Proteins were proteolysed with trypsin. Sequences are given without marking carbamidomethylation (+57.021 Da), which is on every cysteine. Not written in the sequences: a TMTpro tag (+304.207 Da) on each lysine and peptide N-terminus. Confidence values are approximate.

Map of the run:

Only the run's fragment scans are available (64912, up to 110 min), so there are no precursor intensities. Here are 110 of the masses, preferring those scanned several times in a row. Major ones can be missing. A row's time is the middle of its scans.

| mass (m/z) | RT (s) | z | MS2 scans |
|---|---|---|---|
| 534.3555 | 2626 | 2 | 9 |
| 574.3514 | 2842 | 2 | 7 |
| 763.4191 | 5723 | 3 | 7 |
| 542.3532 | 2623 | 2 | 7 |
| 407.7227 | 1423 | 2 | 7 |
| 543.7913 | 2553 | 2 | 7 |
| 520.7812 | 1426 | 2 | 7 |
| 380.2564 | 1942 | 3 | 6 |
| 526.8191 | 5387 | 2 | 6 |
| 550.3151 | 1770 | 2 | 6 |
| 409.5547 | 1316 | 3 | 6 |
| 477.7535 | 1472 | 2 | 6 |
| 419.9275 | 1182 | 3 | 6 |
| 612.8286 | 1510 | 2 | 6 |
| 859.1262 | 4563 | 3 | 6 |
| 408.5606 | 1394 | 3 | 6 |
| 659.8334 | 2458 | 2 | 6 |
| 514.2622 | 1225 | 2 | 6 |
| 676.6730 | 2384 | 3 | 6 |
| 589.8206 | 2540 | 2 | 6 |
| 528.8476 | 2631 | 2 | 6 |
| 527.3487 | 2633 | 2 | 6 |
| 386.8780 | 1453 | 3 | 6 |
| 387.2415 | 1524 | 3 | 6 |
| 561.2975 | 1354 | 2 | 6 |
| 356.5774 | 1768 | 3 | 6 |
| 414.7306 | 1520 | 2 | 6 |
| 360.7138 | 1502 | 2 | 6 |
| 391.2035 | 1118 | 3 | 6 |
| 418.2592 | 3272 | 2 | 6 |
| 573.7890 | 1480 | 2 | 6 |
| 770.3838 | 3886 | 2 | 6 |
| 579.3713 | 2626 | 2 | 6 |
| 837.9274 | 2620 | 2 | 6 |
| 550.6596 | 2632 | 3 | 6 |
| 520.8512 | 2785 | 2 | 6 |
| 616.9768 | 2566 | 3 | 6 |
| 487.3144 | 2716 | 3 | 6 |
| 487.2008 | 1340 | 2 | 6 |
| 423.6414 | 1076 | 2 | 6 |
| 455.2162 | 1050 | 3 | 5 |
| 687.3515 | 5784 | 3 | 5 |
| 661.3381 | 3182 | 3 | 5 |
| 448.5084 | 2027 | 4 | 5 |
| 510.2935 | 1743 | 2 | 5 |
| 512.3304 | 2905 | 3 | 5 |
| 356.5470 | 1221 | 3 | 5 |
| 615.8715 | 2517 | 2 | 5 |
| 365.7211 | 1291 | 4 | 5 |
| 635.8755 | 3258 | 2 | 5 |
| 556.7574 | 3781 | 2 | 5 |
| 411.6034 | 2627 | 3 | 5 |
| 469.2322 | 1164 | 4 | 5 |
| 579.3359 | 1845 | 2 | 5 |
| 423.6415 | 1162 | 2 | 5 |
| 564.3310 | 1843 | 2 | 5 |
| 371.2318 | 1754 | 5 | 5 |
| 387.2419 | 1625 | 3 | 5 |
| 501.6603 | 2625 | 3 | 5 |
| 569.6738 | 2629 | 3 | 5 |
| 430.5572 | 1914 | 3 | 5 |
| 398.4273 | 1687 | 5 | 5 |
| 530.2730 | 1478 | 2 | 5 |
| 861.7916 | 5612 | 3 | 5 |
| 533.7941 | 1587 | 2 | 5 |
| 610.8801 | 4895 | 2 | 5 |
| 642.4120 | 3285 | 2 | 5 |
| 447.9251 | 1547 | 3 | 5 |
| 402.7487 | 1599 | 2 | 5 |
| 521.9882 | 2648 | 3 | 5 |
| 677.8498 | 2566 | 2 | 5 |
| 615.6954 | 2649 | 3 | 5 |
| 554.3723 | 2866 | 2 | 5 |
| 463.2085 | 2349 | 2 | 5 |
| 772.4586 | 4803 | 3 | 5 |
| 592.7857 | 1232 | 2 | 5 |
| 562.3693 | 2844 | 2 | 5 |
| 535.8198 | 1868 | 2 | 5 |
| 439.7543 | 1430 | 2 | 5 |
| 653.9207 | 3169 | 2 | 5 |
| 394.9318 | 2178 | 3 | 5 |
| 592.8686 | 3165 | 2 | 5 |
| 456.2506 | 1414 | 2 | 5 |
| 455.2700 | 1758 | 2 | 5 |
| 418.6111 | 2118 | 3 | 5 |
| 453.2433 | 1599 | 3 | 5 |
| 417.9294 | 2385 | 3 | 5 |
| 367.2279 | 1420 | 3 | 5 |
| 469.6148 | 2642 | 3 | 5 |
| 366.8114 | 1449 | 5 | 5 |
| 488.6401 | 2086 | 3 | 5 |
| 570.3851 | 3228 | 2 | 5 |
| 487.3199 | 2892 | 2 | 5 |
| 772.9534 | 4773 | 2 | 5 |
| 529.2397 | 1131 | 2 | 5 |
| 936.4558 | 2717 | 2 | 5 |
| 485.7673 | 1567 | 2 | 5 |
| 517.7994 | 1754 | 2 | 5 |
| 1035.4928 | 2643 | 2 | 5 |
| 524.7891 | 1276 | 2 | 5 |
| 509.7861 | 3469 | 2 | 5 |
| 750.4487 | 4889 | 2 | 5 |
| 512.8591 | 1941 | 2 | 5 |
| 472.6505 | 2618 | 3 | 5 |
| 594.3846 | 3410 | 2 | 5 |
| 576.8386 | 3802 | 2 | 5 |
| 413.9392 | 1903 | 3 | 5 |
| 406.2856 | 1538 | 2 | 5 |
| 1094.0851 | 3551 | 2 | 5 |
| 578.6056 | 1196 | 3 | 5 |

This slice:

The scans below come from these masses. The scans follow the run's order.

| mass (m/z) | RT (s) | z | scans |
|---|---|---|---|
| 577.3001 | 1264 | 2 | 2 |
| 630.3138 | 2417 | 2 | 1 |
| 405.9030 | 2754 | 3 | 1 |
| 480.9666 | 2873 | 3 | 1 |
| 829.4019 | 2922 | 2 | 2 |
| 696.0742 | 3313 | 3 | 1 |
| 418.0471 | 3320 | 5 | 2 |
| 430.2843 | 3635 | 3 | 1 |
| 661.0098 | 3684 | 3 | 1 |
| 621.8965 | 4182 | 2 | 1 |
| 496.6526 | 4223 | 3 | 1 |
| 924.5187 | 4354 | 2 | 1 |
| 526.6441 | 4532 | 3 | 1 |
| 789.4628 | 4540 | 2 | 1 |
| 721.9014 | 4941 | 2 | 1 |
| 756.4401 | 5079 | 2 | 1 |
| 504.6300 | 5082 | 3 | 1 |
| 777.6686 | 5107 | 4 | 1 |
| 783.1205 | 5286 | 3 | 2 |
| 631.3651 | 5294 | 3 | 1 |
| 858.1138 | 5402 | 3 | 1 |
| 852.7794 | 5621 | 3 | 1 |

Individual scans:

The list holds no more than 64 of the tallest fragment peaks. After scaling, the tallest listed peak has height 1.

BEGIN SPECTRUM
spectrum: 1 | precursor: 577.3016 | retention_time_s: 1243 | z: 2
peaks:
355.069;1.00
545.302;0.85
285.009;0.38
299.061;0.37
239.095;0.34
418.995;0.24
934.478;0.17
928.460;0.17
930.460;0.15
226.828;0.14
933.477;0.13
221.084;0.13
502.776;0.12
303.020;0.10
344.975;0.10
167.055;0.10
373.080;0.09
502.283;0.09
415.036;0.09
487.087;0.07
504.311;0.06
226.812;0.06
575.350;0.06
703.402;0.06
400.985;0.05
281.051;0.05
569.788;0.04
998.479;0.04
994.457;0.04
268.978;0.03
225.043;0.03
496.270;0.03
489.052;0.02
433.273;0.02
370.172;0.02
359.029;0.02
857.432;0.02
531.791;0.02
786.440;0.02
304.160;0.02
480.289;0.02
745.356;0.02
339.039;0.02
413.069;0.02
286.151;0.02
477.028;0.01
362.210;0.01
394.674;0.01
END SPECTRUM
Annotation: y(2) 304.160, b(2) 433.273, b(3) 504.311, b(4) 575.350, b(5) 703.402, y(2)-H2O 286.151, b(6)-CH4SO 786.440, precursor-CH4SO++ 545.302
First choice: GAAAQM[+15.9949]ER (0.90)

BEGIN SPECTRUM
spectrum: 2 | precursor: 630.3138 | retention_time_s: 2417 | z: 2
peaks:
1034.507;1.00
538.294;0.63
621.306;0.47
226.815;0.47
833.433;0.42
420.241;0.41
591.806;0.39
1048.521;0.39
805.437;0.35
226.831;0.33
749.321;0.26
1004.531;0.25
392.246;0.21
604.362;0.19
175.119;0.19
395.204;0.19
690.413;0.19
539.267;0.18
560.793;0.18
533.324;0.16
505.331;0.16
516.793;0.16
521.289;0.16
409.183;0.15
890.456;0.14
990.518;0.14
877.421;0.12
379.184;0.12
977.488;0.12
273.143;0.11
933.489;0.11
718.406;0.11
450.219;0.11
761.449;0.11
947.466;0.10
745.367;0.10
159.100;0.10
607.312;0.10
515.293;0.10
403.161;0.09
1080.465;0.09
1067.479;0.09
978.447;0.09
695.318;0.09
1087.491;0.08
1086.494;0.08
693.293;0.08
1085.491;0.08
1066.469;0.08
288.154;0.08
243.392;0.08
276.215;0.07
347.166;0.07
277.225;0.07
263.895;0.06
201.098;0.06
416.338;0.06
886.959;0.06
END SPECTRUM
Annotation: none
First choice: unassigned

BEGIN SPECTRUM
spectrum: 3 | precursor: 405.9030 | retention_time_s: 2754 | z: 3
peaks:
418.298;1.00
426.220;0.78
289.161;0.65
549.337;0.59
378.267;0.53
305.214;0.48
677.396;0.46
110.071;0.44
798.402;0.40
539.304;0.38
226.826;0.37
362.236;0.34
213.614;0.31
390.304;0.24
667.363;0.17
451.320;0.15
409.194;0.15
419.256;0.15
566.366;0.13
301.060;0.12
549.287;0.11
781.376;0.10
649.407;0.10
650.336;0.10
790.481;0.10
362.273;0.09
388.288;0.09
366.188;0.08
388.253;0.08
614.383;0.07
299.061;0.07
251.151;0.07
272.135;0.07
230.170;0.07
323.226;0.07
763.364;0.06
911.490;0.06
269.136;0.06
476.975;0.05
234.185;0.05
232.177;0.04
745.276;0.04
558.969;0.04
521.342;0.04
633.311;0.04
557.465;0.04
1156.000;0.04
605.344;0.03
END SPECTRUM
Annotation: y(3) 289.161, y(4) 426.220, y(4)++ 213.614, y(5) 539.304, y(6) 667.363, y(7) 798.402, b(1) 418.298, b(2) 549.337, b(3) 677.396, b(4) 790.481, y(3)-NH3 272.135, y(4)-NH3 409.194, y(6)-NH3 650.336, y(7)-NH3 781.376, a(1) 390.304, a(2) 521.342, a(3) 649.407, internal LH 251.151, imm. H 110.071, whole tag 305.214
First choice: IMQLHGGR (0.99)

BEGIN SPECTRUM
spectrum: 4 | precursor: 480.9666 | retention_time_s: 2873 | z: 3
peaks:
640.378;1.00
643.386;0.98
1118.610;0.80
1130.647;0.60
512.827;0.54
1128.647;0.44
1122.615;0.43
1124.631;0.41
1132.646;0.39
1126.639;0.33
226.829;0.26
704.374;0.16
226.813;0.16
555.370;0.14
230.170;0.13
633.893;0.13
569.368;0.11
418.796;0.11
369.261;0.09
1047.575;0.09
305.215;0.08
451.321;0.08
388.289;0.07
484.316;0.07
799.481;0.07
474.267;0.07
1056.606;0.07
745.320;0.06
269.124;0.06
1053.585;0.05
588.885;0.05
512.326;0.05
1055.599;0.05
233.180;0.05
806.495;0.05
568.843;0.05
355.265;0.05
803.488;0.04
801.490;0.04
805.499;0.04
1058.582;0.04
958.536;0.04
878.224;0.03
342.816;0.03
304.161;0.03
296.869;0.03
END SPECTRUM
Annotation: y(2) 304.161, y(4) 474.267, y(6) 704.374, b(1)++ 369.261, b(2)++ 418.796, b(3)++ 484.316, b(4)++ 512.827, b(5)++ 569.368, b(6)++ 633.893, whole tag 305.215
First choice: KVMGIER (0.99)

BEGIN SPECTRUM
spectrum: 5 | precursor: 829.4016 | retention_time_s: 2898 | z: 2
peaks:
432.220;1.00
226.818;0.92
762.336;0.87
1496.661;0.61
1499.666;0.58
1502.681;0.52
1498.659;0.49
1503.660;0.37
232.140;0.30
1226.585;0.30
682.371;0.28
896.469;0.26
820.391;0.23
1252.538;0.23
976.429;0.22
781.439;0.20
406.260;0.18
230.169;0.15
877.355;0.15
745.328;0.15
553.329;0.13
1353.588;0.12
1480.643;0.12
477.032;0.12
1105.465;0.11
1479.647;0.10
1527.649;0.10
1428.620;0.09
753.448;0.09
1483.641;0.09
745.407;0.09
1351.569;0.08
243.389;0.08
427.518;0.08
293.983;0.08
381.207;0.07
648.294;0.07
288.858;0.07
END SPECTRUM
Annotation: y(2) 232.140, y(4) 432.220, y(6) 648.294, y(7) 762.336, y(8) 877.355, y(9) 976.429, y(10) 1105.465, y(11) 1252.538, b(1) 406.260, b(2) 553.329, b(3) 682.371, b(4) 781.439, b(5) 896.469, b(8) 1226.585, a(4) 753.448, precursor-H2O++ 820.391
First choice: TFEVN[+0.9840]NTDAEGR (0.99)

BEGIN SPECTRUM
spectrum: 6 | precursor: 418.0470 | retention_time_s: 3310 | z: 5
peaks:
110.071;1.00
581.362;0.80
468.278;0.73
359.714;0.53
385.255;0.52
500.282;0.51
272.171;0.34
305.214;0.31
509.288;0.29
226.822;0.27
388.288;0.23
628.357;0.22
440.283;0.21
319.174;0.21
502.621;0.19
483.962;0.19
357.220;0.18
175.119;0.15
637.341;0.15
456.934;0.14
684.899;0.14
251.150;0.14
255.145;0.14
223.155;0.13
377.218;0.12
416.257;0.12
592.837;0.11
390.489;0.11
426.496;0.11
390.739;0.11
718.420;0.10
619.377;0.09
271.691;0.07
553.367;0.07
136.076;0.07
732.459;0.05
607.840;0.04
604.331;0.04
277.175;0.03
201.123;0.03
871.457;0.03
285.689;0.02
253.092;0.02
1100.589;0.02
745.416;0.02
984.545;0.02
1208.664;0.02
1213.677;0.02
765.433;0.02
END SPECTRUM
Annotation: y(1) 175.119, y(2) 272.171, y(3) 385.255, y(4) 500.282, y(5) 637.341, y(5)++ 319.174, y(6)+++ 357.220, y(7)++ 592.837, y(8)++ 628.357, y(9)++ 684.899, y(9)+++ 456.934, y(10)+++ 502.621, b(1) 468.278, b(2) 581.362, b(3) 718.420, b(3)++ 359.714, b(4)++ 416.257, b(6)++ 509.288, b(7)+++ 483.962, y(2)-NH3 255.145, a(1) 440.283, a(2) 553.367, internal LH-CO 223.155, internal LH 251.150, internal HD 253.092, internal ADK 619.377, internal LADK 732.459, imm. H 110.071, imm. Y 136.076, whole tag 305.214
First choice: YLHLADKHDLPR (0.99)

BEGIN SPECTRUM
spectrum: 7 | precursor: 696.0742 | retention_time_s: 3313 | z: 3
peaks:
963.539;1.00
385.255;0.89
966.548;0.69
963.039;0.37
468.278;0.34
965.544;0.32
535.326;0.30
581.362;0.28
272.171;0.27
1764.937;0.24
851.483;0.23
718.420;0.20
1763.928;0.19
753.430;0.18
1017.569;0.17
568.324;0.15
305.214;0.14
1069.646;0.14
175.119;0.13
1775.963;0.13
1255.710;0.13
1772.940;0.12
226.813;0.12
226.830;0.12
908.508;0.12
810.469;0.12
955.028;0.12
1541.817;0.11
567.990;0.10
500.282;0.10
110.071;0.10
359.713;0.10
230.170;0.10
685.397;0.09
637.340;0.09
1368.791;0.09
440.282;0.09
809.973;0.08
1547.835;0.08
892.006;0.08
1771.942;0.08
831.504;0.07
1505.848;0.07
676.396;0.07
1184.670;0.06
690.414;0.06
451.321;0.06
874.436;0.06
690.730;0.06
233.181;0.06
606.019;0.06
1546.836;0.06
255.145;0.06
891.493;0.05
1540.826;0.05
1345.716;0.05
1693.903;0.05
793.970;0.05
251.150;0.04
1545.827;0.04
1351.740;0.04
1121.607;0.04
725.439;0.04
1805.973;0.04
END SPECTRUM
The same neutral mass as scan 6, in a different charge state and at about the same time. The peaks in common include scan 6's b(2), b(3), b(3)++, y(1), y(2), y(3), y(4) and y(5).
Annotation: y(1) 175.119, y(2) 272.171, y(3) 385.255, y(4) 500.282, y(5) 637.340, y(6) 1069.646, y(6)++ 535.326, y(7) 1184.670, y(8) 1255.710, y(9) 1368.791, y(10) 1505.848, y(10)++ 753.430, y(11)++ 809.973, b(1) 468.278, b(2) 581.362, b(3) 718.420, b(3)++ 359.713, b(4) 831.504, b(6) 1017.569, b(7)++ 725.439, b(8)++ 793.970, b(9)++ 851.483, y(2)-NH3 255.145, a(1) 440.282, internal LH 251.150, internal DKH 685.397, imm. H 110.071, whole tag 305.214, y(11)++ iso1 810.469
First choice: YLHLADKHDLPR (0.99)

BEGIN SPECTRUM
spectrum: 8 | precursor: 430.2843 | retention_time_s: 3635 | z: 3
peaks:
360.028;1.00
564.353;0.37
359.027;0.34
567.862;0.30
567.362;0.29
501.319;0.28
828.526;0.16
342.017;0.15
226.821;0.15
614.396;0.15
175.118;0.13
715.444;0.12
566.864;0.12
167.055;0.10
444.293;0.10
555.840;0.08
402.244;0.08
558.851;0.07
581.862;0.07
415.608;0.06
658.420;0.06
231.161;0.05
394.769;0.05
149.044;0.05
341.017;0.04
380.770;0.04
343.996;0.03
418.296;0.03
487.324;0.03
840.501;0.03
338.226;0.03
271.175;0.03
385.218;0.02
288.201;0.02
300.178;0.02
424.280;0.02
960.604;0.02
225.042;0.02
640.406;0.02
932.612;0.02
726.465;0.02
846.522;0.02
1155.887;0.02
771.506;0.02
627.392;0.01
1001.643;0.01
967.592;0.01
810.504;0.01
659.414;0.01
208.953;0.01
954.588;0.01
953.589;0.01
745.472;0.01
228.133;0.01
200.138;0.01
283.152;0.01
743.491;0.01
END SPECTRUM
Annotation: y(1) 175.118, y(2) 288.201, y(3) 402.244, y(5) 614.396, y(6) 715.444, y(7) 828.526, b(1)++ 231.161, b(3)++ 338.226, b(4)++ 394.769, b(6) 1001.643, y(2)-NH3 271.175, y(3)-NH3 385.218, b(3)-NH3 658.420, b(4)-NH3 771.506, precursor-H2O+++ 424.280
First choice: RLTLVNLR (0.99)

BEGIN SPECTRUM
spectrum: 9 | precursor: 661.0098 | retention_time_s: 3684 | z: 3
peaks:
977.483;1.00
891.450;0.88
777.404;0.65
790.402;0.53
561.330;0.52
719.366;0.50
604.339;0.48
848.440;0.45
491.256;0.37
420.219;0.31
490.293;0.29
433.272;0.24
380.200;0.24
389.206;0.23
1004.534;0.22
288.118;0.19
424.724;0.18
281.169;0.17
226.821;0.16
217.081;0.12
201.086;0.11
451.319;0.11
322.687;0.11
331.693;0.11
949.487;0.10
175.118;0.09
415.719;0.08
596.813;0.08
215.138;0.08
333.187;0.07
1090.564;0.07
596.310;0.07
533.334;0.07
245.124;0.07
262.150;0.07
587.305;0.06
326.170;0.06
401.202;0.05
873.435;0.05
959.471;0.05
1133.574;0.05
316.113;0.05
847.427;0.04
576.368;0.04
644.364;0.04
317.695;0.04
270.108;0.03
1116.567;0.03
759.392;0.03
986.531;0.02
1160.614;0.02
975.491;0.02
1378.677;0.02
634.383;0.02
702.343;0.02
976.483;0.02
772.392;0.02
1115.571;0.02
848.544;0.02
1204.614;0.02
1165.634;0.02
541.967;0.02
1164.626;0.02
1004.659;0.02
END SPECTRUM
Annotation: y(1) 175.118, y(2) 262.150, y(3) 333.187, y(4) 420.219, y(5) 491.256, y(6) 604.339, y(7) 719.366, y(8) 790.402, y(9) 891.450, y(10) 1004.534, y(11) 1133.574, y(12) 1204.614, b(1) 433.272, b(2) 490.293, b(3) 561.330, b(5) 777.404, b(6) 848.440, b(7) 977.483, b(8) 1090.564, y(2)-NH3 245.124, y(7)-NH3 702.343, y(8)-H2O 772.392, y(9)-H2O 873.435, y(10)-H2O 986.531, y(11)-H2O 1115.571, b(4)-H2O 644.364, b(5)-H2O 759.392, b(7)-H2O 959.471, a(3) 533.334, a(7) 949.487, internal AE 201.086, internal IT 215.138, internal TD 217.081, internal ATD-H2O 270.108, internal ATD 288.118, internal DAE 316.113, internal ITAD 401.202, y(11)-H2O iso1 1116.567
First choice: QGATDAEITADLASASR (0.99)

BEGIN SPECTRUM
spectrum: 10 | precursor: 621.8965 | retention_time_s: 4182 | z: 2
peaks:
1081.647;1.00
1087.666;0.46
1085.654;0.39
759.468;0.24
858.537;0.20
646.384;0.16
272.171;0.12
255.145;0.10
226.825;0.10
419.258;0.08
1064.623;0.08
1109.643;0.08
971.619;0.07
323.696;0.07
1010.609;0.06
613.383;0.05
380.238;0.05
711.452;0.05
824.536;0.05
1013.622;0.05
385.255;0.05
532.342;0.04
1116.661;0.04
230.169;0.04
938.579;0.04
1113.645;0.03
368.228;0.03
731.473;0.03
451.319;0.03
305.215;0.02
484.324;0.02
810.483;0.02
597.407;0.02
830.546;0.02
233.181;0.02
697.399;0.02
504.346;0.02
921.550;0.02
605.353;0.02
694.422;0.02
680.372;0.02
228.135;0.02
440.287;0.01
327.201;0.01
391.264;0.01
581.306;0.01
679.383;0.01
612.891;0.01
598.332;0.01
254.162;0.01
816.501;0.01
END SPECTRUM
Annotation: y(2) 272.171, y(3) 385.255, y(4) 484.324, y(5) 597.407, y(6) 711.452, y(7) 824.536, b(1) 419.258, b(2) 532.342, b(3) 646.384, b(4) 759.468, b(5) 858.537, b(6) 971.619, y(2)-H2O 254.162, y(2)-NH3 255.145, y(3)-NH3 368.228, y(6)-NH3 694.422, a(1) 391.264, a(2) 504.346, a(4) 731.473, a(5) 830.546, precursor-H2O++ 612.891, precursor-NH3++ 613.383, internal NLV 327.201, internal INLV 440.287, whole tag 305.215
First choice: NINLVIPR (0.99)

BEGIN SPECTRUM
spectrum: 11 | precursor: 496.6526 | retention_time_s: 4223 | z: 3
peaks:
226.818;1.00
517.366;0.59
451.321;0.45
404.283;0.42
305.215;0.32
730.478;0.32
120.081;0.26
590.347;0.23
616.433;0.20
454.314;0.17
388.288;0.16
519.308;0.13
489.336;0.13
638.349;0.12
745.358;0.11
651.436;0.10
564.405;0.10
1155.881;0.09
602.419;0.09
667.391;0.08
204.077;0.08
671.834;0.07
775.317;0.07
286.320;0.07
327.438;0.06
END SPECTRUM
Annotation: none
First choice: no peptide assigned

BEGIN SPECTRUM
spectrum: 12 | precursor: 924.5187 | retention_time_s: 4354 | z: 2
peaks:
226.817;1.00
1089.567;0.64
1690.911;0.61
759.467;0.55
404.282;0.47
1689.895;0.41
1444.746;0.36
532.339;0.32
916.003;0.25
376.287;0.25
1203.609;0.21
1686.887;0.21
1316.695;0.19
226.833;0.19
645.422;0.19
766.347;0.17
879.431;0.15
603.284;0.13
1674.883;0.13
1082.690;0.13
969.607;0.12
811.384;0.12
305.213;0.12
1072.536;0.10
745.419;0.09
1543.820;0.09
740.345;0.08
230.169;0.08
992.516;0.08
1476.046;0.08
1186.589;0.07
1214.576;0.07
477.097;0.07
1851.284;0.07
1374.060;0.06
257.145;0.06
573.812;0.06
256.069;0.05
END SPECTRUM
Annotation: y(6) 603.284, y(7) 766.347, y(8) 879.431, y(9) 992.516, y(10) 1089.567, y(11) 1203.609, y(12) 1316.695, y(13) 1444.746, b(1) 404.282, b(2) 532.339, b(3) 645.422, b(4) 759.467, b(6) 969.607, b(7) 1082.690, y(10)-NH3 1072.536, y(11)-NH3 1186.589, a(1) 376.287, precursor-NH3++ 916.003, whole tag 305.213
First choice: VQLNPLIYGGGQER (0.99)

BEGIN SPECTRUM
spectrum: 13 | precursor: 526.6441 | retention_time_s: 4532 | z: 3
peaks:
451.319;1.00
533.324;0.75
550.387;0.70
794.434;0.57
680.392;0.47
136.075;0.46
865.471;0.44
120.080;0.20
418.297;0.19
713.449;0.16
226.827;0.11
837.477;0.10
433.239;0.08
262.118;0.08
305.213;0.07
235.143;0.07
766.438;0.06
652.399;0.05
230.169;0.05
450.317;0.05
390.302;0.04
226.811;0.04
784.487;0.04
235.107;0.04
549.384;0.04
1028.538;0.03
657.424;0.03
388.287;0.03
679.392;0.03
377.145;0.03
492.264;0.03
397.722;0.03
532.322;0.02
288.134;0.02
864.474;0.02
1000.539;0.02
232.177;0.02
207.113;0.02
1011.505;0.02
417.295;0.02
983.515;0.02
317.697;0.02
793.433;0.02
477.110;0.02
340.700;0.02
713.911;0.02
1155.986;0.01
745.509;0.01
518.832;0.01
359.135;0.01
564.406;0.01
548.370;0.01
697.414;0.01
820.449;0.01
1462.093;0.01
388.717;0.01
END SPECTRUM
Annotation: y(1) 451.319, y(2) 550.387, y(3) 713.449, y(4) 784.487, b(1) 418.297, b(2) 533.324, b(3) 680.392, b(4) 794.434, b(5) 865.471, b(6) 1028.538, b(6)-NH3 1011.505, a(1) 390.302, a(3) 652.399, a(4) 766.438, a(5) 837.477, a(6) 1000.539, internal AY-CO 207.113, internal AY 235.107, internal FN 262.118, internal DFN 377.145, imm. F 120.080, imm. Y 136.075, whole tag 305.213
First choice: IDFNAYVK (0.99)

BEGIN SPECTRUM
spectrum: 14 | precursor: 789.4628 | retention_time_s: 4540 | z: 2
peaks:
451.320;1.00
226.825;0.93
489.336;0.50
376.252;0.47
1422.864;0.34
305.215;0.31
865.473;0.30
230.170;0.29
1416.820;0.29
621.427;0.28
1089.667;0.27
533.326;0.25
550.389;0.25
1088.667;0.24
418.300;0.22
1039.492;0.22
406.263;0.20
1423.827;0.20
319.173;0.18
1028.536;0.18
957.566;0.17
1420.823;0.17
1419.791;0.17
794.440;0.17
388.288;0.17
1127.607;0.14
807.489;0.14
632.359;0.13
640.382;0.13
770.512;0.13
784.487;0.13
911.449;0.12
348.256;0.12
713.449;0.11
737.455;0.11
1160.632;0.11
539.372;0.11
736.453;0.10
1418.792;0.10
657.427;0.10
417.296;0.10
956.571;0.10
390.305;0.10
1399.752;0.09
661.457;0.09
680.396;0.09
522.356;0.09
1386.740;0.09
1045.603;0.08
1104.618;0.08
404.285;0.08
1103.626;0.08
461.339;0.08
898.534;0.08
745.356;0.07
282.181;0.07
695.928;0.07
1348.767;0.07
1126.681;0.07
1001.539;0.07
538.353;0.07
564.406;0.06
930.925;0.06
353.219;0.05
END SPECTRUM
The same neutral mass as scan 13, at another charge and at about the same time. The peaks in common include that scan's b(3), b(4), b(5), b(6), y(1), y(2), y(3) and y(4).
Annotation: y(1) 451.320, y(2) 550.389, y(3) 713.449, y(4) 784.487, y(5) 898.534, y(6) 1045.603, y(7) 1160.632, b(1) 418.300, b(2) 533.326, b(3) 680.396, b(4) 794.440, b(5) 865.473, b(6) 1028.536, b(7) 1127.607, a(1) 390.305, whole tag 305.215
First choice: IDFNAYVK (0.99)
Looks chimeric with: ALPAIADAVK, charge 2, m/z 789.00; its peaks: b(2) 489.336, y(3) 621.427, b(4) 657.427, y(4) 736.453, b(5) 770.512, y(5) 807.489, b(7) 956.571, y(8) 1088.667, b(9) 1126.681

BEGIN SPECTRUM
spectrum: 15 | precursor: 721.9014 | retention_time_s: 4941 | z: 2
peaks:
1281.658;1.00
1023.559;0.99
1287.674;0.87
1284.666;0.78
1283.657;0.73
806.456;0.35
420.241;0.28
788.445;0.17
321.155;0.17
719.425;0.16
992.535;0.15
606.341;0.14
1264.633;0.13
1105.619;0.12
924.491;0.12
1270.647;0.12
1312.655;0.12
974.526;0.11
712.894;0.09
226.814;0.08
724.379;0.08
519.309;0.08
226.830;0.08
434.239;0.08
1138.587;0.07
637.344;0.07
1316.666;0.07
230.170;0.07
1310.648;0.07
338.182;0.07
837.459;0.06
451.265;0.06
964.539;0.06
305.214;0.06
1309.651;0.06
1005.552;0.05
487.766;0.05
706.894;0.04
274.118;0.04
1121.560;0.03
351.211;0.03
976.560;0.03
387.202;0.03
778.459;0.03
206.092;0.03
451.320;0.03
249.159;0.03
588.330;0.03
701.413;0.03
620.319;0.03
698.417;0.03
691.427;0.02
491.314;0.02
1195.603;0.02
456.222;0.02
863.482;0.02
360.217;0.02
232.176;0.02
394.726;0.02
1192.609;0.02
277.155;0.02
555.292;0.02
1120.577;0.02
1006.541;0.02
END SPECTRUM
Annotation: y(2) 338.182, y(3) 451.265, y(4) 637.344, y(5) 724.379, y(6) 837.459, y(7) 924.491, y(8) 1023.559, b(1) 420.241, b(2) 519.309, b(3) 606.341, b(4) 719.425, b(5) 806.456, b(6) 992.535, b(7) 1105.619, y(2)-NH3 321.155, y(3)-NH3 434.239, y(4)-NH3 620.319, y(8)-H2O 1005.552, y(8)-NH3 1006.541, b(3)-H2O 588.330, b(4)-H2O 701.413, b(5)-H2O 788.445, b(6)-H2O 974.526, a(2) 491.314, a(4) 691.427, a(5) 778.459, a(6) 964.539, precursor-H2O++ 712.894, internal LY-CO 249.159, internal SW 274.118, internal LY 277.155, internal LSW 387.202, whole tag 305.214
First choice: DVSLSWLYR (0.99)

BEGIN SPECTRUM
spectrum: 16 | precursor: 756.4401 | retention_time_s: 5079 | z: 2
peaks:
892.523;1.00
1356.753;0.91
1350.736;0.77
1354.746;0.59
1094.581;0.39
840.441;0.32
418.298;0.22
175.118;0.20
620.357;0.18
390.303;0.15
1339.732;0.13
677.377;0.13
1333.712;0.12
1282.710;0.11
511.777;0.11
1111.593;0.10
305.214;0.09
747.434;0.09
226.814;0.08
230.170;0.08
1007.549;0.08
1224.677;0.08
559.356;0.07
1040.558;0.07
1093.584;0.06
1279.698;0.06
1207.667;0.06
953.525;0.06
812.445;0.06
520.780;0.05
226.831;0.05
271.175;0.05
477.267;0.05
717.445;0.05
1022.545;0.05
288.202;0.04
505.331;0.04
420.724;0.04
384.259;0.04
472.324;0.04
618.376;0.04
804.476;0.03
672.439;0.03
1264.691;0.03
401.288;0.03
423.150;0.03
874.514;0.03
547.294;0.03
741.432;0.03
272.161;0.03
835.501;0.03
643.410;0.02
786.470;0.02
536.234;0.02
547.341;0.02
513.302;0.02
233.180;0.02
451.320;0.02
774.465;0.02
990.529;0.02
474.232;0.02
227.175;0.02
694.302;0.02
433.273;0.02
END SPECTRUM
Annotation: y(1) 175.118, y(2) 288.202, y(3) 401.288, y(4) 472.324, y(5) 559.356, y(6) 672.439, y(7) 835.501, y(8) 892.523, y(9) 1007.549, y(10) 1094.581, b(1) 418.298, b(2) 505.331, b(3) 620.357, b(4) 677.377, b(5) 840.441, b(6) 953.525, b(7) 1040.558, b(8) 1111.593, b(9) 1224.677, y(2)-NH3 271.175, y(3)-NH3 384.259, y(8)-H2O 874.514, y(9)-NH3 990.529, b(7)-H2O 1022.545, b(8)-H2O 1093.584, a(1) 390.303, a(5) 812.445, precursor-H2O++ 747.434, internal LL 227.175, internal ISA 272.161, internal SDGY 423.150, whole tag 305.214
First choice: ISDGYISALLR (0.99)

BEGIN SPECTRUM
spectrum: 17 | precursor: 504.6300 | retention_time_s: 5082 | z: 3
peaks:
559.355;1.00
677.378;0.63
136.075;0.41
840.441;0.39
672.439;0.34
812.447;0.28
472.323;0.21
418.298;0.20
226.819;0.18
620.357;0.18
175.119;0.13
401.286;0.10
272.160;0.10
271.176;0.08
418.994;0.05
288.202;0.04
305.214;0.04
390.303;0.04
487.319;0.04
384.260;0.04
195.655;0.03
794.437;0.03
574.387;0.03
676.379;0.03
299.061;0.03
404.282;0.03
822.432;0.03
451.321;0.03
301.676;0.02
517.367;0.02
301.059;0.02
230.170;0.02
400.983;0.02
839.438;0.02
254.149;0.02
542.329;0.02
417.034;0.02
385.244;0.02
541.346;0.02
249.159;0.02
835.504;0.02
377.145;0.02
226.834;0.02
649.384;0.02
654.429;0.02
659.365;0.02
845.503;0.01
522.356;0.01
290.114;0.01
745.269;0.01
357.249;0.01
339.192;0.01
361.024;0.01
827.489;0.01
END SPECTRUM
The same neutral mass as scan 16, in a different charge state and at about the same time. Recurring here: that scan's b(5), y(1), y(2), y(3), y(4), y(5), y(6) and y(7).
Annotation: y(1) 175.119, y(2) 288.202, y(3) 401.286, y(4) 472.323, y(5) 559.355, y(6) 672.439, y(7) 835.504, b(1) 418.298, b(3) 620.357, b(4) 677.378, b(5) 840.441, y(2)-NH3 271.176, y(3)-NH3 384.260, y(5)-H2O 541.346, y(5)-NH3 542.329, y(6)-H2O 654.429, b(2)-H2O 487.319, b(4)-H2O 659.365, b(5)-H2O 822.432, a(1) 390.303, a(4) 649.384, a(5) 812.447, internal ISA-H2O 254.149, internal ISA 272.160, internal ISAL 385.244, imm. Y 136.075, whole tag 305.214
First choice: ISDGYISALLR (0.99)

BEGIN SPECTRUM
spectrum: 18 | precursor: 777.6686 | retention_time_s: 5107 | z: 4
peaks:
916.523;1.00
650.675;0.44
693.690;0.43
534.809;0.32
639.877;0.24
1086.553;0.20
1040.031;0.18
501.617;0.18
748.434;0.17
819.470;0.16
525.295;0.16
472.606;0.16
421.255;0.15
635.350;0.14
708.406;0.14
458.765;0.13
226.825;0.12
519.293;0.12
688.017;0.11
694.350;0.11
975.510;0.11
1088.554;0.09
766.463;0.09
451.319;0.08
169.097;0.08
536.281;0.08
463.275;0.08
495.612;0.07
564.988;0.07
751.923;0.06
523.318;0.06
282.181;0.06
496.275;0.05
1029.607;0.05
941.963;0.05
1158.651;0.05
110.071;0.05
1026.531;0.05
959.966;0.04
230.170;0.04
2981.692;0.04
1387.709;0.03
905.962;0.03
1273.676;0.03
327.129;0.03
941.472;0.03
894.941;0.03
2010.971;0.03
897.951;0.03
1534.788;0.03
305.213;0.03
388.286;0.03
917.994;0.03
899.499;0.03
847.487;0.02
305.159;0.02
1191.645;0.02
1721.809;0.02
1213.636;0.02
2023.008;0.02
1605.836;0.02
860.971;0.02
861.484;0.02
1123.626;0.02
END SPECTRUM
Annotation: y(3) 421.255, y(4) 536.281, y(5) 635.350, y(6) 748.434, y(7) 819.470, y(8) 916.523, y(8)++ 458.765, y(9) 1029.607, y(10) 1158.651, y(11) 1273.676, y(12) 1387.709, y(13) 1534.788, y(14) 1605.836, b(4)++ 534.809, b(6)++ 639.877, b(7)++ 708.406, b(7)+++ 472.606, b(8)++ 751.923, b(8)+++ 501.617, b(9)+++ 525.295, b(10)++ 860.971, b(11)++ 917.994, b(12)++ 975.510, b(12)+++ 650.675, b(13)++ 1040.031, b(13)+++ 693.690, y(2)-NH3 305.159, y(8)-NH3 899.499, y(18)-NH3 2023.008, internal PA 169.097, internal IPA 282.181, internal PAIVD 496.275, imm. H 110.071, whole tag 305.213
First choice: NCGKPLHSAFNDEIPAIVDVFR (0.99)

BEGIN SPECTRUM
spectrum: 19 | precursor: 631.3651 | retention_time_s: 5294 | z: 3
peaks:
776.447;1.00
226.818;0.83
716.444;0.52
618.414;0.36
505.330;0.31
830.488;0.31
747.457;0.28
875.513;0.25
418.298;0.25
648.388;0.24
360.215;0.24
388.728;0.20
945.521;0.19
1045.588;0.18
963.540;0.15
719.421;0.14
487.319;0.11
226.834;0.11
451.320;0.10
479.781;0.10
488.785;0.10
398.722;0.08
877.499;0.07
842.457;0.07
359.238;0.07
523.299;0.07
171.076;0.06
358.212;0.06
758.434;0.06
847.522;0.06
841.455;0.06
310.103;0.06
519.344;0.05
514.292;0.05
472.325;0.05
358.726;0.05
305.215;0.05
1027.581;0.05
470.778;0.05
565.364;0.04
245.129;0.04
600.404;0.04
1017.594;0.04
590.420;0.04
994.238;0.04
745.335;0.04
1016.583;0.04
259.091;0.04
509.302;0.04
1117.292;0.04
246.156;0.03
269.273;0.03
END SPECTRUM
Annotation: y(2) 246.156, y(3) 359.238, y(4) 472.325, y(6) 716.444, y(6)++ 358.726, y(7) 830.488, y(9) 1016.583, b(1) 418.298, b(2) 505.330, b(3) 618.414, b(4) 747.457, b(2)-H2O 487.319, b(3)-H2O 600.404, b(6)-H2O 945.521, a(3) 590.420, internal PFL 358.212, whole tag 305.215, y(9) iso1 1017.594
First choice: LSIEESVNPFLLAR (0.99)

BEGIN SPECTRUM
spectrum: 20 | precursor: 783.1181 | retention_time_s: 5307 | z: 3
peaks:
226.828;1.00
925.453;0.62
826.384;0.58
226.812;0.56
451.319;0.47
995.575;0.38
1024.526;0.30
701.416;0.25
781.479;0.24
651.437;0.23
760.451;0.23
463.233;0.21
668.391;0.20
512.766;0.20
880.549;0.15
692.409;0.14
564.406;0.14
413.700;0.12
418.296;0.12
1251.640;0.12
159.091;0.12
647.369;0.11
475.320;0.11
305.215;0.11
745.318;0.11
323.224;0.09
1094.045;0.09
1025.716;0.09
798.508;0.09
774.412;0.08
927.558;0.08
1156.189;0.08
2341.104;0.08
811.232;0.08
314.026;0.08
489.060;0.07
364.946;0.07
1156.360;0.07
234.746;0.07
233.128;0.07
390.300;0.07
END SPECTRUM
Annotation: y(1) 451.319, y(2) 564.406, y(3) 651.437, y(4) 798.508, b(3) 668.391, b(4) 781.479, b(5) 880.549, b(6) 995.575, whole tag 305.215
First choice: SYILVDPVTGAEFSLK (0.99)

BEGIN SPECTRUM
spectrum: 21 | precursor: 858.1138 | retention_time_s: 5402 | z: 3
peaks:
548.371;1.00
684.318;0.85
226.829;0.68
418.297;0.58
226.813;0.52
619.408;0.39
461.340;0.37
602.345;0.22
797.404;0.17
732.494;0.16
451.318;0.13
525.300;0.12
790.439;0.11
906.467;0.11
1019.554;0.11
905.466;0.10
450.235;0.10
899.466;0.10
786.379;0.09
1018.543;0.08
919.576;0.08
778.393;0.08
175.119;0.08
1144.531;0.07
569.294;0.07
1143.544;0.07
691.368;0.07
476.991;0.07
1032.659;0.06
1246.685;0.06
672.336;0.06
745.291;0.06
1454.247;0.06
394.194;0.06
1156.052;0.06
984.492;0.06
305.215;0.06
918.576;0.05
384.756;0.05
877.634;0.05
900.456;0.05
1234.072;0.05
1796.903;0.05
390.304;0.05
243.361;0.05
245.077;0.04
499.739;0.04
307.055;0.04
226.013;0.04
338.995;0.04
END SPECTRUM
Annotation: y(1) 175.119, y(6) 691.368, y(7) 790.439, y(8) 905.466, y(9) 1018.543, b(2) 525.300, b(3) 672.336, b(4) 786.379, b(5) 899.466, b(7) 1143.544, whole tag 305.215, y(8) iso1 906.467
First choice: GYM[+15.9949]NIDELANLLDVSTQTVR (0.90)

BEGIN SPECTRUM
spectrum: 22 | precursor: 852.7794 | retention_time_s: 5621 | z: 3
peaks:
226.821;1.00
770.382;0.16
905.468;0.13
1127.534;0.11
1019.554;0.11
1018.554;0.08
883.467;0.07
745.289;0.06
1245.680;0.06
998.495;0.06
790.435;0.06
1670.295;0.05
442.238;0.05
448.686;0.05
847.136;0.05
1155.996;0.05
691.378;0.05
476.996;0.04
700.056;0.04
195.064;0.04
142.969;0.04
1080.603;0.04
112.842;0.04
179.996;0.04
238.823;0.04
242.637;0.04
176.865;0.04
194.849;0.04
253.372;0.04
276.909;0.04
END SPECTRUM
Compared with scan 21, the neutral mass is about 16.00 Da lighter. Shared peaks include that scan's y(6), y(7), y(8) and y(9). Shifted by that mass: that scan's b(4) to 770.382, b(5) to 883.467, b(7) to 1127.534.
Annotation: y(6) 691.378, y(7) 790.435, y(8) 905.468, y(9) 1018.554, y(11) 1245.680, b(4) 770.382, b(5) 883.467, b(6) 998.495, b(7) 1127.534
First choice: GYMNIDELANLLDVSTQTVR (0.90)

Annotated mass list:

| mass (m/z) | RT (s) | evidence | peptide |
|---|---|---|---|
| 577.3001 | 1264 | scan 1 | GAAAQM[+15.9949]ER |
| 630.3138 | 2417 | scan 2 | unknown |
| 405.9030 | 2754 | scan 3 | IMQLHGGR |
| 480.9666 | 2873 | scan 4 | KVMGIER |
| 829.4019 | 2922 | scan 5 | TFEVN[+0.9840]NTDAEGR |
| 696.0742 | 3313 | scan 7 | YLHLADKHDLPR |
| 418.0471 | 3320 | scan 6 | YLHLADKHDLPR |
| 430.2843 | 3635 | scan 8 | RLTLVNLR |
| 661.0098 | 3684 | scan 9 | QGATDAEITADLASASR |
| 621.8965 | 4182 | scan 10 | NINLVIPR |
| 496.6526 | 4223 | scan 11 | unknown |
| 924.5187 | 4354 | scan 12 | VQLNPLIYGGGQER |
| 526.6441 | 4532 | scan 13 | IDFNAYVK |
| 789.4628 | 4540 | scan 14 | IDFNAYVK |
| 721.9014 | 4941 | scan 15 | DVSLSWLYR |
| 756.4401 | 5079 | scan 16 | ISDGYISALLR |
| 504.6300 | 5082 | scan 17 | ISDGYISALLR |
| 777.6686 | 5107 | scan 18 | NCGKPLHSAFNDEIPAIVDVFR |
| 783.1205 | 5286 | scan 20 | SYILVDPVTGAEFSLK |
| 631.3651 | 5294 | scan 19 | LSIEESVNPFLLAR |
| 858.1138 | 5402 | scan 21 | GYM[+15.9949]NIDELANLLDVSTQTVR |
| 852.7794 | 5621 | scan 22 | GYMNIDELANLLDVSTQTVR |